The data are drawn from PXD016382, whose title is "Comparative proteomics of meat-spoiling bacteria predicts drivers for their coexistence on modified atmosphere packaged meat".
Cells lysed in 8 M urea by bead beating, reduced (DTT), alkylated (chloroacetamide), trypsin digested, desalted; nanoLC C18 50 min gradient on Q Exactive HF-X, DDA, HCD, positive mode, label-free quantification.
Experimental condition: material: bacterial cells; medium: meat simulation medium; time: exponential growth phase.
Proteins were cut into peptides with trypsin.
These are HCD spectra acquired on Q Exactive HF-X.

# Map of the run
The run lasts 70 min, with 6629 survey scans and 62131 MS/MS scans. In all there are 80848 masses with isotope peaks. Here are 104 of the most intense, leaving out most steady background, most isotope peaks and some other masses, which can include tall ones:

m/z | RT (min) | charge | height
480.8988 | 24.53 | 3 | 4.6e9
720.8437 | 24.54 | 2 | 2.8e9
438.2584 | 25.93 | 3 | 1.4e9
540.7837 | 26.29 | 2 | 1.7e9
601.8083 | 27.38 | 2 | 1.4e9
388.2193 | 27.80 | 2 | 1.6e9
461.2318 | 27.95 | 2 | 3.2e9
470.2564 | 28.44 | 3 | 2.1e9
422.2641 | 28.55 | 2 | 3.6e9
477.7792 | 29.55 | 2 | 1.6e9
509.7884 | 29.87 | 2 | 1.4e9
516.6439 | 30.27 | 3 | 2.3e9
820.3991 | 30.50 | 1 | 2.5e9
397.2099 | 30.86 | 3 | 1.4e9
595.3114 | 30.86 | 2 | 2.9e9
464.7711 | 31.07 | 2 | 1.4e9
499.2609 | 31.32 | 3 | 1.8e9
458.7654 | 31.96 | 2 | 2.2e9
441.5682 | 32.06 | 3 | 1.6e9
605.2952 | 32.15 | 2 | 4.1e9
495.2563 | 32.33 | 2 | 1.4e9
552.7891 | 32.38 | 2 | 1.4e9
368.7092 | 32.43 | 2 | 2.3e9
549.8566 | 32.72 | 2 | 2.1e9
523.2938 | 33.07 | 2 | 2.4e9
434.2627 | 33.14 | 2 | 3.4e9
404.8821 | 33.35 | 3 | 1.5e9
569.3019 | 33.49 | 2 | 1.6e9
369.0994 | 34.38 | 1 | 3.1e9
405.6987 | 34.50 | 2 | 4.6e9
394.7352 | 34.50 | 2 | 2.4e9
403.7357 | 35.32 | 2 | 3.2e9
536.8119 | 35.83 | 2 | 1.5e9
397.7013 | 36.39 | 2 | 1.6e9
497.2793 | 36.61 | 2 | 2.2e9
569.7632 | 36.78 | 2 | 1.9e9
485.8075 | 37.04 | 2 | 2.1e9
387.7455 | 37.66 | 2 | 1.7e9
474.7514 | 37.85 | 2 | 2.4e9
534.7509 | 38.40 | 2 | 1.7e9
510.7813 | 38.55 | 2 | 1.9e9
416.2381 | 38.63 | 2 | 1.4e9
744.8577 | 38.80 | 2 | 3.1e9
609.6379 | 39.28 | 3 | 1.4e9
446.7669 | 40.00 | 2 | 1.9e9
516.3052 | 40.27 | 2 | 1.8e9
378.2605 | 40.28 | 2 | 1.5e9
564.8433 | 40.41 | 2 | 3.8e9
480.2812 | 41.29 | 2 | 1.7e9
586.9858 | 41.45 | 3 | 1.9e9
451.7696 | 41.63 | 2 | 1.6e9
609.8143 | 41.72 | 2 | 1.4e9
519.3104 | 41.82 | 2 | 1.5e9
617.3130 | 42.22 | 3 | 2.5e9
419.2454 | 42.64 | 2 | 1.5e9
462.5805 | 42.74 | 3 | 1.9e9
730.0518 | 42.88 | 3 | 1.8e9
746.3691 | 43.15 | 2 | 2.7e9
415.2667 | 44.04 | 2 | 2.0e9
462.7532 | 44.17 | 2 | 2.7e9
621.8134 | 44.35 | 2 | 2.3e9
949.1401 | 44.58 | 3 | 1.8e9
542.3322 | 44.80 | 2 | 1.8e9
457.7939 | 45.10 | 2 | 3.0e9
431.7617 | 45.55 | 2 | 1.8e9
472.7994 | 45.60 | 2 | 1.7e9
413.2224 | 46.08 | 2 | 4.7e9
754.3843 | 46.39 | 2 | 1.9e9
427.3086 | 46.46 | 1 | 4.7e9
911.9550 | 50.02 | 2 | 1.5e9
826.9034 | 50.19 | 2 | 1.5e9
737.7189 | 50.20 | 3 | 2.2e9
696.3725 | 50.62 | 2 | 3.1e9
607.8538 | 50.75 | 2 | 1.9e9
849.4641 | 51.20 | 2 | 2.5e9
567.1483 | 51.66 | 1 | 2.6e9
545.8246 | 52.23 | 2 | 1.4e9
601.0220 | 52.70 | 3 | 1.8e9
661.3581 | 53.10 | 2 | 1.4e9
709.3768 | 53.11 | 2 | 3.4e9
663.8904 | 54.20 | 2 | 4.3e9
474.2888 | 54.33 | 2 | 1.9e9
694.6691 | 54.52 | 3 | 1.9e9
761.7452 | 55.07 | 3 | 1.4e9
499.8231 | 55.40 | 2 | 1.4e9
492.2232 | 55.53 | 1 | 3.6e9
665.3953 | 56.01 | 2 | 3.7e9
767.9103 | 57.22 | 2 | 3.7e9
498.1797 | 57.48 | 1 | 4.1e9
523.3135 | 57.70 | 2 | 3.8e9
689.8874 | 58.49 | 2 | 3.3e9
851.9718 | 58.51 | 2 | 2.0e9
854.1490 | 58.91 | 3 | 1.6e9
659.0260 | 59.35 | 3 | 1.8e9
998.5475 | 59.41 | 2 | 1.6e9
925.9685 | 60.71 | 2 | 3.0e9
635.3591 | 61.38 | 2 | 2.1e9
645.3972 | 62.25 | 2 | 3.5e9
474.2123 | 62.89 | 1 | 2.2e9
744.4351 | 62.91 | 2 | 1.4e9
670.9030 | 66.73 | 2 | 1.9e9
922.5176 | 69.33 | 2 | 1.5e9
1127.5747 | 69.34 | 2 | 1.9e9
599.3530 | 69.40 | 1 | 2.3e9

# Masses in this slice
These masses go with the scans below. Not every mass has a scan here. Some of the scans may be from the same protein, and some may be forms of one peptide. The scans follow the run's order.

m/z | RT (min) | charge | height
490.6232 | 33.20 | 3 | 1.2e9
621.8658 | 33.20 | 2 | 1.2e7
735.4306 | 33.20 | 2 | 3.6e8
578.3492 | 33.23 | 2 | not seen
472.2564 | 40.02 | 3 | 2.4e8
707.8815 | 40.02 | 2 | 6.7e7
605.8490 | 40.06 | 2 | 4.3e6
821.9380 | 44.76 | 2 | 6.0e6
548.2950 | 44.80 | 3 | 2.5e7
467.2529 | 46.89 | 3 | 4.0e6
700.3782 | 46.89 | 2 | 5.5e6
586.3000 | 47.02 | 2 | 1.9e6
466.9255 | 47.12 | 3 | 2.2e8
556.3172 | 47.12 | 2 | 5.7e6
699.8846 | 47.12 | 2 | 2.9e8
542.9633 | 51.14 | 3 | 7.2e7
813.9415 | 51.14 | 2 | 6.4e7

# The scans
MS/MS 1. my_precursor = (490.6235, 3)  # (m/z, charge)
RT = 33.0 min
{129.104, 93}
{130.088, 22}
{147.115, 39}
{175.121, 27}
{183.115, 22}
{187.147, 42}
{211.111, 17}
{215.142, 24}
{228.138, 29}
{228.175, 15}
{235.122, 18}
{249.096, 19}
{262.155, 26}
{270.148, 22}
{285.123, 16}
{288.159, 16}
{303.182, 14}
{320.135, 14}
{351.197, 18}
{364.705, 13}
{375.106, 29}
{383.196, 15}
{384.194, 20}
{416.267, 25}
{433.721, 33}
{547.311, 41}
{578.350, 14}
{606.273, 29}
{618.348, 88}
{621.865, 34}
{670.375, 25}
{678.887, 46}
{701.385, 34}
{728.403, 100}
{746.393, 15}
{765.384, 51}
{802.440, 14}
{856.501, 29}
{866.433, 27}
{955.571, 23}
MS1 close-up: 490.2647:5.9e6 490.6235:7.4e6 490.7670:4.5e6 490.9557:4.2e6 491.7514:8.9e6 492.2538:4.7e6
Ranked matches: {"INSTVVKPANDAIK": "99%"}
Source protein: Large ribosomal subunit protein uL30 (rpmD, A0AAW9JSG0)
Fragment annotation: {"y7+": 728.403, "y1-H2O+": 129.104, "y13++": 678.887, "y1+": 147.115, "y12++": 621.865, "y8+": 856.501, "b2+": 228.138, "y13-NH3++": 670.375, "y9+": 955.571, "y1-NH3+": 130.088, "int STV-H2O": 270.148, "b2-NH3+": 211.111, "int STV": 288.159, "y11++": 578.350, "y7++": 364.705}

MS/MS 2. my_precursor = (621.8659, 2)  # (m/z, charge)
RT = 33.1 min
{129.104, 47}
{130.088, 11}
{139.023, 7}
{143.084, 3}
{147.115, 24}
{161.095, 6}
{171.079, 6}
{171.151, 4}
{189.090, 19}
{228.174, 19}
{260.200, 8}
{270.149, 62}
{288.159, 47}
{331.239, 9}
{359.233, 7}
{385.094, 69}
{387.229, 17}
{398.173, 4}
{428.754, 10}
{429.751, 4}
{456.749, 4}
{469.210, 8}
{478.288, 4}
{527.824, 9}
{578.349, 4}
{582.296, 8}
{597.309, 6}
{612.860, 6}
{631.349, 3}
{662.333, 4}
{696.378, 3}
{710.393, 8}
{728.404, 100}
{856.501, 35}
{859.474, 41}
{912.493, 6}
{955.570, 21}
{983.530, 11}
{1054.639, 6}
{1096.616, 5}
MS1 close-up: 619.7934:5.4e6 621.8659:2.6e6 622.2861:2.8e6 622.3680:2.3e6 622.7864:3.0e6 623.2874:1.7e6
Against scan 1, the neutral mass is about 227.13 Da lighter. The two peak together, so the shorter may have broken off the longer in the ion source. Recurring here: that scan's y1+, y7+, y8+, y9+ and y11++.
Ranked matches: {"STVVKPANDAIK": "99%"}
Source protein: Large ribosomal subunit protein uL30 (rpmD, A0AAW9JSG0)
Fragment annotation: {"y7+": 728.404, "b3-H2O+": 270.149, "y1-H2O+": 129.104, "b3+": 288.159, "y8+": 856.501, "y1+": 147.115, "y9+": 955.570, "int VK": 228.174, "b2+": 189.090, "b4+": 387.229, "b10+": 983.530, "y1-NH3+": 130.088, "y8++": 428.754, "y3+": 331.239, "y10++": 527.824, "y7-H2O+": 710.393, "int PANDA": 469.210, "y2+": 260.200, "int PANDAI": 582.296, "a4+": 359.233, "p-H2O++": 612.860, "b2-H2O+": 171.079, "b9+": 912.493, "a2+": 161.095, "y10+": 1054.639, "b11+": 1096.616, "int PAND": 398.173, "y11++": 578.349, "b9++": 456.749, "y9++": 478.288, "y6+": 631.349}

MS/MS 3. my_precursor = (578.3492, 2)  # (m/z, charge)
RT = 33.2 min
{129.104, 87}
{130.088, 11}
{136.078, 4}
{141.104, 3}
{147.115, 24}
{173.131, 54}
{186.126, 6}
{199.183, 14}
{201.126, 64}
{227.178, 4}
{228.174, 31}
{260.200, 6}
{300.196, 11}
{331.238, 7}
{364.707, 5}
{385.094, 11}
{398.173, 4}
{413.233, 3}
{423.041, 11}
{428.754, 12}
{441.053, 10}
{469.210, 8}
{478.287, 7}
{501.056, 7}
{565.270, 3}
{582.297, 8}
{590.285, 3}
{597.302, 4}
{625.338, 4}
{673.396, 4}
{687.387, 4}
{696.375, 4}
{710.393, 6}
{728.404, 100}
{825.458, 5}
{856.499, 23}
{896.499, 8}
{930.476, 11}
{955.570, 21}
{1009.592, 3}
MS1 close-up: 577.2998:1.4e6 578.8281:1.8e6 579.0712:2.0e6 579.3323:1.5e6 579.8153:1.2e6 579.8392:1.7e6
Relative to scan 2, the neutral mass is about 87.03 Da lighter. Recurring here: scan 2's y1+, y2+, y3+, y7+, y8+, y8++, y9+ and y9++. Shifted by that mass, divided by the ion's charge: that scan's b3+ to 201.126 (b2+ here), b4+ to 300.196 (b3+ here), b9+ to 825.458 (b8+ here), b9++ to 413.233 (b8++ here), b10+ to 896.499 (b9+ here).
Ranked matches: {"TVVKPANDAIK": "99%"}
Source protein: Large ribosomal subunit protein uL30 (rpmD, A0AAW9JSG0)
Fragment annotation: {"y7+": 728.404, "y1-H2O+": 129.104, "b2+": 201.126, "a2+": 173.131, "int VK": 228.174, "y1+": 147.115, "y8+": 856.499, "y9+": 955.570, "y8++": 428.754, "y1-NH3+": 130.088, "b3+": 300.196, "int PANDA": 469.210, "int PANDAI": 582.297, "b9+": 896.499, "y3+": 331.238, "y9++": 478.287, "y7-H2O+": 710.393, "y2+": 260.200, "y7++": 364.707, "b8+": 825.458, "int PAND": 398.173, "b8++": 413.233}

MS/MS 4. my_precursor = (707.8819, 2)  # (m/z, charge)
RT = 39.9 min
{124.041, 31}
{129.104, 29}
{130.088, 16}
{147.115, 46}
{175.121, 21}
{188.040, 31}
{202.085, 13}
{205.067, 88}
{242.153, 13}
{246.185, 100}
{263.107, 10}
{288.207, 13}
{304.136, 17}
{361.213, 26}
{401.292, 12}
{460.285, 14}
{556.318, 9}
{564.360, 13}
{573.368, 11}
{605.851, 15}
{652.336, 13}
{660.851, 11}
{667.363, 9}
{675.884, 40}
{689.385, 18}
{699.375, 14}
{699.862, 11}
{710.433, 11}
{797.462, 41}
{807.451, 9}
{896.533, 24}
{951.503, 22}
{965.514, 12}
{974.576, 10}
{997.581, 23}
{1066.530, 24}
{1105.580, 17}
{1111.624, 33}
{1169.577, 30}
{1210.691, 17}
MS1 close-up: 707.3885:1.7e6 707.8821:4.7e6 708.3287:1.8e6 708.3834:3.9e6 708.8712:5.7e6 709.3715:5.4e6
Ranked matches: {"GM[Oxidation]VNTVSHLVDVK": "99%"}
Source protein: Large ribosomal subunit protein uL30 (rpmD, A0AAW9JSG0)
Fragment annotation: {"y2+": 246.185, "b2+": 205.067, "y1+": 147.115, "y7+": 797.462, "p-CH4SO++": 675.884, "y10+": 1111.624, "b11+": 1169.577, "y1-H2O+": 129.104, "y3+": 361.213, "y8+": 896.533, "y9+": 997.581, "y11+": 1210.691, "b11-CH4SO+": 1105.580, "b3+": 304.136, "y1-NH3+": 130.088, "y11++": 605.851, "y4+": 460.285, "y6+": 710.433, "y5+": 573.368, "y10++": 556.318}

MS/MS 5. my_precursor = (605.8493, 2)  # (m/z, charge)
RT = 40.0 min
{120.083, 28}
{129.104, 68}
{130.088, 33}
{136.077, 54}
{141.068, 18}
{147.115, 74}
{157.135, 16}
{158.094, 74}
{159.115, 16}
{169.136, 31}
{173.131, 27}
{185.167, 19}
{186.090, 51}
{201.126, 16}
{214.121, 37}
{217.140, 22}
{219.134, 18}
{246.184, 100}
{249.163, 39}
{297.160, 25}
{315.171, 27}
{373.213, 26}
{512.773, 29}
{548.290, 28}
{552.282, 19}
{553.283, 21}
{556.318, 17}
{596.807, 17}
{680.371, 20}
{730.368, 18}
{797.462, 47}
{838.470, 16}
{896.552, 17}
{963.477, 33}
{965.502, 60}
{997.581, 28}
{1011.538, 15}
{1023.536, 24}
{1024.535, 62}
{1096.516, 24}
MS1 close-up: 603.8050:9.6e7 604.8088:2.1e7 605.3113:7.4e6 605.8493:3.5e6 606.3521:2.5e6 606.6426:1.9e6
Compared with scan 4, this peptide measures about 204.07 Da lighter. Shared peaks include scan 4's y1+, y2+, y7+, y9+ and y10++.
Ranked matches: {"VNTVSHLVDVK": "99%"}
Source protein: Large ribosomal subunit protein uL30 (rpmD, A0AAW9JSG0)
Fragment annotation: {"y2+": 246.184, "y1+": 147.115, "y1-H2O+": 129.104, "y7+": 797.462, "b2+": 214.121, "y1-NH3+": 130.088, "y9+": 997.581, "b3+": 315.171, "b3-H2O+": 297.160, "y10++": 556.318}

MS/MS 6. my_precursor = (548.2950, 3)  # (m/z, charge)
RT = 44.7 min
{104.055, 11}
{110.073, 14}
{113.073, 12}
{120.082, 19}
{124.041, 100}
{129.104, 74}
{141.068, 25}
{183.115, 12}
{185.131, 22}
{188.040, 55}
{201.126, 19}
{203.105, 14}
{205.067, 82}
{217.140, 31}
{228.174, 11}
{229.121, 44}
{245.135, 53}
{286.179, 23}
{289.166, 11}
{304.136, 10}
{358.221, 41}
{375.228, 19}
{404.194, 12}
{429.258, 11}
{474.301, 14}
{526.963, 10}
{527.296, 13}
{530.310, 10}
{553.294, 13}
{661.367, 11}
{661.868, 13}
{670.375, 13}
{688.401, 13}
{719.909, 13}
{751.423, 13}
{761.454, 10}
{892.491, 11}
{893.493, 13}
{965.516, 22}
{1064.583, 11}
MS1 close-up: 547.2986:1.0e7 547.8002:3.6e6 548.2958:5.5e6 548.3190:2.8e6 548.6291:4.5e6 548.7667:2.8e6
Compared with scan 4, this peptide measures about 228.11 Da heavier. Recurring here: that scan's b2+ and b3+. Moved by the same mass, divided by the ion's charge: that scan's y1+ to 375.228 (y3+ here), y2+ to 474.301 (y4+ here), y4+ to 688.401 (y6+ here), y10++ to 670.375 (y12++ here), y11++ to 719.909 (y13++ here).
Ranked matches: {"GM[Oxidation]VNTVSHLVDVKEV": "90%"}
Source protein: Large ribosomal subunit protein uL30 (rpmD, A0AAW9JSG0)
Fragment annotation: {"b2+": 205.067, "y2-H2O+": 229.121, "b2-CH4SO+": 141.068, "y3+": 375.228, "imm. H": 110.073, "y4+": 474.301, "y13++": 719.909, "y12++": 670.375, "y6+": 688.401, "y12-NH3++": 661.868, "p-CH4SO+++ iso1": 527.296, "y12-H2O++": 661.367, "imm. M": 104.055, "p-CH4SO+++": 526.963, "b3+": 304.136}

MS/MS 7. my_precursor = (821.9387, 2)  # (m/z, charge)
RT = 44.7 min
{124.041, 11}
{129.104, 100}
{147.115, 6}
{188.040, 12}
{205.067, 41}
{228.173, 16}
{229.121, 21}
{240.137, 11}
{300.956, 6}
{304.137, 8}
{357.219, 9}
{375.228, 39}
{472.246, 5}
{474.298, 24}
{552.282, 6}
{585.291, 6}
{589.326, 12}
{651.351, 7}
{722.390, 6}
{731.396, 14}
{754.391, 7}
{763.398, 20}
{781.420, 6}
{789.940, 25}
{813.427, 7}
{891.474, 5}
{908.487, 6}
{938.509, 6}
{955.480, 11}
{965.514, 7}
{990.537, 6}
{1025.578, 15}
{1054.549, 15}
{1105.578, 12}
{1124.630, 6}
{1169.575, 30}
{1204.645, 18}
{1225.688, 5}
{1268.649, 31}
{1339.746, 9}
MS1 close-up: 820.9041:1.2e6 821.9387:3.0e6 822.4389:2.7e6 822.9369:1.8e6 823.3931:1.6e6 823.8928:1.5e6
Same neutral mass as scan 6, in a different charge state and at about the same time. The peaks in common include that scan's b2+, b3+, y3+ and y4+.
Ranked matches: {"GM[Oxidation]VNTVSHLVDVKEV": "99%"}
Source protein: Large ribosomal subunit protein uL30 (rpmD, A0AAW9JSG0)
Fragment annotation: {"b2+": 205.067, "y3+": 375.228, "b12+": 1268.649, "b11+": 1169.575, "p-CH4SO++": 789.940, "y4+": 474.298, "y2-H2O+": 229.121, "b14++": 763.398, "b12-CH4SO+": 1204.645, "int VK": 228.173, "y9+": 1025.578, "b10+": 1054.549, "y5+": 589.326, "b11-CH4SO+": 1105.578, "b9+": 955.480, "b3-CH4SO+": 240.137, "y12+": 1339.746, "y3-H2O+": 357.219, "b3+": 304.137, "p-NH3++": 813.427, "b14-H2O++": 754.391, "b11++": 585.291, "b9-CH4SO+": 891.474, "int DVKE": 472.246, "y11+": 1225.688}

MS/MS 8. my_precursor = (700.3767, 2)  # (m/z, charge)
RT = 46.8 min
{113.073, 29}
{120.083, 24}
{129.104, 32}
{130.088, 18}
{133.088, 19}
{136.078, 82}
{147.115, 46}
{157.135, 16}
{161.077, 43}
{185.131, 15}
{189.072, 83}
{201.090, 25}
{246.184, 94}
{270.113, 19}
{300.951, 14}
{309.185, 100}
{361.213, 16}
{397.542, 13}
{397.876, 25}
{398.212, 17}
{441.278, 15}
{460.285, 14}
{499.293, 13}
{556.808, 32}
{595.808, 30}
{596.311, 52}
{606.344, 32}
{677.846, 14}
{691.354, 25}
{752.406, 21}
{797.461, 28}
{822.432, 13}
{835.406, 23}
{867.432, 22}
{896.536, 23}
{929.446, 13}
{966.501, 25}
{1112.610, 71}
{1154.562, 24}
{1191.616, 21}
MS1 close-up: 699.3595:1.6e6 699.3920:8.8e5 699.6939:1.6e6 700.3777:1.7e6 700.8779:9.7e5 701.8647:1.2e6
Relative to scan 4, the neutral mass is about 15.01 Da lighter. Recurring here: that scan's y1+, y2+, y3+, y4+, y7+ and y8+. Moved by the same mass: that scan's b11+ to 1154.562.
Ranked matches: {"GMVN[Deamidated]TVSHLVDVK": "99%"}
Source protein: Large ribosomal subunit protein uL30 (rpmD, A0AAW9JSG0)
Fragment annotation: {"y2+": 246.184, "b2+": 189.072, "y10+": 1112.610, "y1+": 147.115, "a2+": 161.077, "y11++": 606.344, "y1-H2O+": 129.104, "y10++": 556.808, "y7+": 797.461, "b11+": 1154.562, "y8+": 896.536, "y1-NH3+": 130.088, "y3+": 361.213, "y4+": 460.285, "y9++": 499.293}

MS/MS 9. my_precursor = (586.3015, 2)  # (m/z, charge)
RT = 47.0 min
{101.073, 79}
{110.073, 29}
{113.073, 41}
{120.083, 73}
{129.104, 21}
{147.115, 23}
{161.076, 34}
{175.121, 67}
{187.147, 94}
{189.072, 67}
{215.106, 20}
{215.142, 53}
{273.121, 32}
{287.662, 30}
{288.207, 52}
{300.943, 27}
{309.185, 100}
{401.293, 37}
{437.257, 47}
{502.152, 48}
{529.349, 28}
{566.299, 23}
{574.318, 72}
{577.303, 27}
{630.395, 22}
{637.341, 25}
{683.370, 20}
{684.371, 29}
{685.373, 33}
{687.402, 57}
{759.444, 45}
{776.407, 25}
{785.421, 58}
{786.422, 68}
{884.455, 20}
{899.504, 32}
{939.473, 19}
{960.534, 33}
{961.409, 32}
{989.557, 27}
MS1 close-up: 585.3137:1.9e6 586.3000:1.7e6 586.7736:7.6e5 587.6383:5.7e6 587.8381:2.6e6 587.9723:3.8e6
Ranked matches: {"GMVNTVSHLVD": "55%"}
Source protein: Large ribosomal subunit protein uL30 (rpmD, A0AAW9JSG0), if the peptide is right
Fragment annotation: {"b2+": 189.072, "a2+": 161.076, "imm. H": 110.073, "y2-H2O+": 215.106, "y8+": 884.455, "b9+": 939.473}

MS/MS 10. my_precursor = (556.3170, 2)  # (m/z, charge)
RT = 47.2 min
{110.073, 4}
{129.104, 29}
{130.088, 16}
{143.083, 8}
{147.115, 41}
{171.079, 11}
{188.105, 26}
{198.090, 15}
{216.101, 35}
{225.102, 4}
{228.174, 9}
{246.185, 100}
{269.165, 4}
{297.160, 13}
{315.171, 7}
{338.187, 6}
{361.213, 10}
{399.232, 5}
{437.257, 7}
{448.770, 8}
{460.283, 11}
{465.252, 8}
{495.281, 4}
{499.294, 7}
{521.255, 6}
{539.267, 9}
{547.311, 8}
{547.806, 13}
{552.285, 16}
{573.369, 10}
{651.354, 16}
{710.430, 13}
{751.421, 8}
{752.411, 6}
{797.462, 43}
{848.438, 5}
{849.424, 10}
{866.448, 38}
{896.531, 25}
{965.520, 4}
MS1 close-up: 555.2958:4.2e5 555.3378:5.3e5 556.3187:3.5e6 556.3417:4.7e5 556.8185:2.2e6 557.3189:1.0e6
Compared with scan 5, the neutral mass is about 99.06 Da lighter. The peaks in common include that scan's y1+, y2+ and y7+. Moved by the same mass: scan 5's b3+ to 216.101 (b2+ here).
Ranked matches: {"NTVSHLVDVK": "99%"}
Source protein: Large ribosomal subunit protein uL30 (rpmD, A0AAW9JSG0)
Fragment annotation: {"y2+": 246.185, "y7+": 797.462, "y1+": 147.115, "b8+": 866.448, "b2+": 216.101, "y1-H2O+": 129.104, "a2+": 188.105, "y8+": 896.531, "y1-NH3+": 130.088, "b2-H2O+": 198.090, "y6+": 710.430, "b3-H2O+": 297.160, "p-NH3++": 547.806, "y4+": 460.283, "y3+": 361.213, "y5+": 573.369, "b8-NH3+": 849.424, "y2-H2O+": 228.174, "b5+": 539.267, "int HLVD": 465.252, "b7+": 751.421, "y8++": 448.770, "p-H2O++": 547.311, "b3+": 315.171, "y9++": 499.294, "int VSHL": 437.257, "int SHL": 338.187, "b5-H2O+": 521.255, "y7++": 399.232, "b8-H2O+": 848.438, "imm. H": 110.073, "int SH": 225.102, "b9+": 965.520}

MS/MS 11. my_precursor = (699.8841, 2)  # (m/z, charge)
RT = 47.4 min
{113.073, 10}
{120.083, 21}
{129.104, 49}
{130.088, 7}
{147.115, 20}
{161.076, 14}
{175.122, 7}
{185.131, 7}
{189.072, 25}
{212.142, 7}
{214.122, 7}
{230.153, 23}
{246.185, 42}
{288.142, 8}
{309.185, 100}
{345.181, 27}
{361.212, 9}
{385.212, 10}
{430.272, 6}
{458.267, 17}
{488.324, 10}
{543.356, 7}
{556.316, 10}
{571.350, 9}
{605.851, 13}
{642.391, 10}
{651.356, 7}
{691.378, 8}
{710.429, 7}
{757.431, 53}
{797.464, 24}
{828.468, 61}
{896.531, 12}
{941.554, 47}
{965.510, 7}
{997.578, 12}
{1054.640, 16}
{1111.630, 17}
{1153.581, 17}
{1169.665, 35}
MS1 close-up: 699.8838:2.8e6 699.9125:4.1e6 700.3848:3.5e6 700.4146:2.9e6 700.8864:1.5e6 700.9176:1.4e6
Against scan 8, this peptide measures about 0.99 Da lighter. Shared peaks include scan 8's b2+, y1+, y2+, y3+, y7+ and y8+. Shifted by that mass, divided by the ion's charge: that scan's b11+ to 1153.581, y10+ to 1111.630, y10++ to 556.316, y11++ to 605.851.
Ranked matches: {"GMVNTVSHLVDVK": "99%"}
Source protein: Large ribosomal subunit protein uL30 (rpmD, A0AAW9JSG0)
Fragment annotation: {"y1-H2O+": 129.104, "y2+": 246.185, "b2+": 189.072, "y7+": 797.464, "y1+": 147.115, "y10+": 1111.630, "b11+": 1153.581, "a2+": 161.076, "y11++": 605.851, "y9+": 997.578, "y8+": 896.531, "y10++": 556.316, "y3+": 361.212, "b3+": 288.142, "y6+": 710.429, "y1-NH3+": 130.088}
Probable co-eluting peptide: TKDILAGPDILSR (2+, m/z 699.91): y1+ 175.122, b2+ 230.153, b3+ 345.181, b4+ 458.267, y4+ 488.324, b5+ 571.350, b6+ 642.391, y7+ 757.431, y8+ 828.468, y9+ 941.554, y10+ 1054.640, y11+ 1169.665

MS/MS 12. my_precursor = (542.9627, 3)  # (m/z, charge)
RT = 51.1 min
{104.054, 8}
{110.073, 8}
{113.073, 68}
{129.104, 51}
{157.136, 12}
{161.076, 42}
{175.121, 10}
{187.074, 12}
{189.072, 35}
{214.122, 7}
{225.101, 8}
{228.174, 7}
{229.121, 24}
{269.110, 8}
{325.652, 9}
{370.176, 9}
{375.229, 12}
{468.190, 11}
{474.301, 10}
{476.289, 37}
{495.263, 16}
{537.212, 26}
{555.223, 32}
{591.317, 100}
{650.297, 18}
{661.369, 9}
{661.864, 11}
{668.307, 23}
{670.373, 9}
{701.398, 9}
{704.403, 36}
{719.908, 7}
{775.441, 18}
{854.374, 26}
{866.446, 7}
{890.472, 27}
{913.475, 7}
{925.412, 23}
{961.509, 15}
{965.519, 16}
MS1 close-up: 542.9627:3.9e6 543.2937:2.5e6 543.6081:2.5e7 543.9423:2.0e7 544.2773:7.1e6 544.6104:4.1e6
Compared with scan 7, this peptide measures about 16.00 Da lighter. Recurring here: scan 7's y3+ and y4+. Moved by the same mass: scan 7's b2+ to 189.072.
Ranked matches: {"GMVNTVSHLVDVKEV": "90%"}
Source protein: Large ribosomal subunit protein uL30 (rpmD, A0AAW9JSG0)
Fragment annotation: {"a2+": 161.076, "b2+": 189.072, "y2-H2O+": 229.121, "y3+": 375.229, "y12-NH3++": 661.864, "y4+": 474.301, "y12++": 670.373, "y12-H2O++": 661.369, "imm. H": 110.073, "imm. M": 104.054, "y13++": 719.908}
Probable co-eluting peptide: HSNESIADAIDSTLR (3+, m/z 543.61): y1+ 175.121, b2+ 225.101, b4+ 468.190, y4+ 476.289, b5+ 555.223, y5+ 591.317, b6+ 668.307, y6+ 704.403, y7+ 775.441, b8+ 854.374, y8+ 890.472, b9+ 925.412, y9+ 961.509

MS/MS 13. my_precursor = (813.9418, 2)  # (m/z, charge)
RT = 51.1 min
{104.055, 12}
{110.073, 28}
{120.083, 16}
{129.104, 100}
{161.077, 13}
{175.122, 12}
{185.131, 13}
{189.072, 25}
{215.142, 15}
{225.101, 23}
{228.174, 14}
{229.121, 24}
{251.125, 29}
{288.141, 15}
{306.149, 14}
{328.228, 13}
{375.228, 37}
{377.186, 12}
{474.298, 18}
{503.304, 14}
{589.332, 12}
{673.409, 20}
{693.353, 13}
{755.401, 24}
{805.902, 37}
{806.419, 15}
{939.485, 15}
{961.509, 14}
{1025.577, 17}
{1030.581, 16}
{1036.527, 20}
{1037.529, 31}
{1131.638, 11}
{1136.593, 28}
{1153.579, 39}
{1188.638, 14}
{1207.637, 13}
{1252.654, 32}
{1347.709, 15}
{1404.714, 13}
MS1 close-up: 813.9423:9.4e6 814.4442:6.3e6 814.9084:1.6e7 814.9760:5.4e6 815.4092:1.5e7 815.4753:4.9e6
The same neutral mass as scan 12, in a different charge state and at about the same time. The peaks in common include that scan's b2+, y3+ and y4+.
Ranked matches: {"GMVNTVSHLVDVKEV": "99%"}
Source protein: Large ribosomal subunit protein uL30 (rpmD, A0AAW9JSG0)
Fragment annotation: {"b11+": 1153.579, "y3+": 375.228, "b12+": 1252.654, "imm. H": 110.073, "b2+": 189.072, "b14++": 755.401, "y2-H2O+": 229.121, "y4+": 474.298, "y9+": 1025.577, "b9+": 939.485, "b3+": 288.141, "a2+": 161.077, "y5+": 589.332, "imm. M": 104.055}

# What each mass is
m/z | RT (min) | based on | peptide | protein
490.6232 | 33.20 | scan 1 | INSTVVKPANDAIK | rpmD
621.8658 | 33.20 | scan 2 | STVVKPANDAIK | rpmD
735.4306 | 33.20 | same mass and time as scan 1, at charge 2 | INSTVVKPANDAIK | rpmD
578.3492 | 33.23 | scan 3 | TVVKPANDAIK | rpmD
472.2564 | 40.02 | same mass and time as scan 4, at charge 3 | GM[Oxidation]VNTVSHLVDVK | rpmD
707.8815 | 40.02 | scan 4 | GM[Oxidation]VNTVSHLVDVK | rpmD
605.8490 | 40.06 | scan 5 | VNTVSHLVDVK | rpmD
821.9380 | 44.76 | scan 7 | GM[Oxidation]VNTVSHLVDVKEV | rpmD
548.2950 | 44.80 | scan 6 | GM[Oxidation]VNTVSHLVDVKEV | rpmD
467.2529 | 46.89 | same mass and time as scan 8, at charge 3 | GMVN[Deamidated]TVSHLVDVK | rpmD
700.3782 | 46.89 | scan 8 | GMVN[Deamidated]TVSHLVDVK | rpmD
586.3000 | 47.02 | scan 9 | GMVNTVSHLVD (uncertain) | rpmD, if the peptide is right
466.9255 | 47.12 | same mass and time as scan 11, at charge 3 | GMVNTVSHLVDVK | rpmD
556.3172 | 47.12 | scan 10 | NTVSHLVDVK | rpmD
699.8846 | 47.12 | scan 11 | GMVNTVSHLVDVK | rpmD
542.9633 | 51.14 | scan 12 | GMVNTVSHLVDVKEV | rpmD
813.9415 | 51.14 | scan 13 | GMVNTVSHLVDVKEV | rpmD

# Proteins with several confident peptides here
- Scans 1, 2, 3, 4, 5, 6, 7, 8, 10, 11, 12 and 13: 7 peptides of Large ribosomal subunit protein uL30 (rpmD, A0AAW9JSG0). These scans cover residues 31-59 of its 59 residues. Scan 9 may belong here too.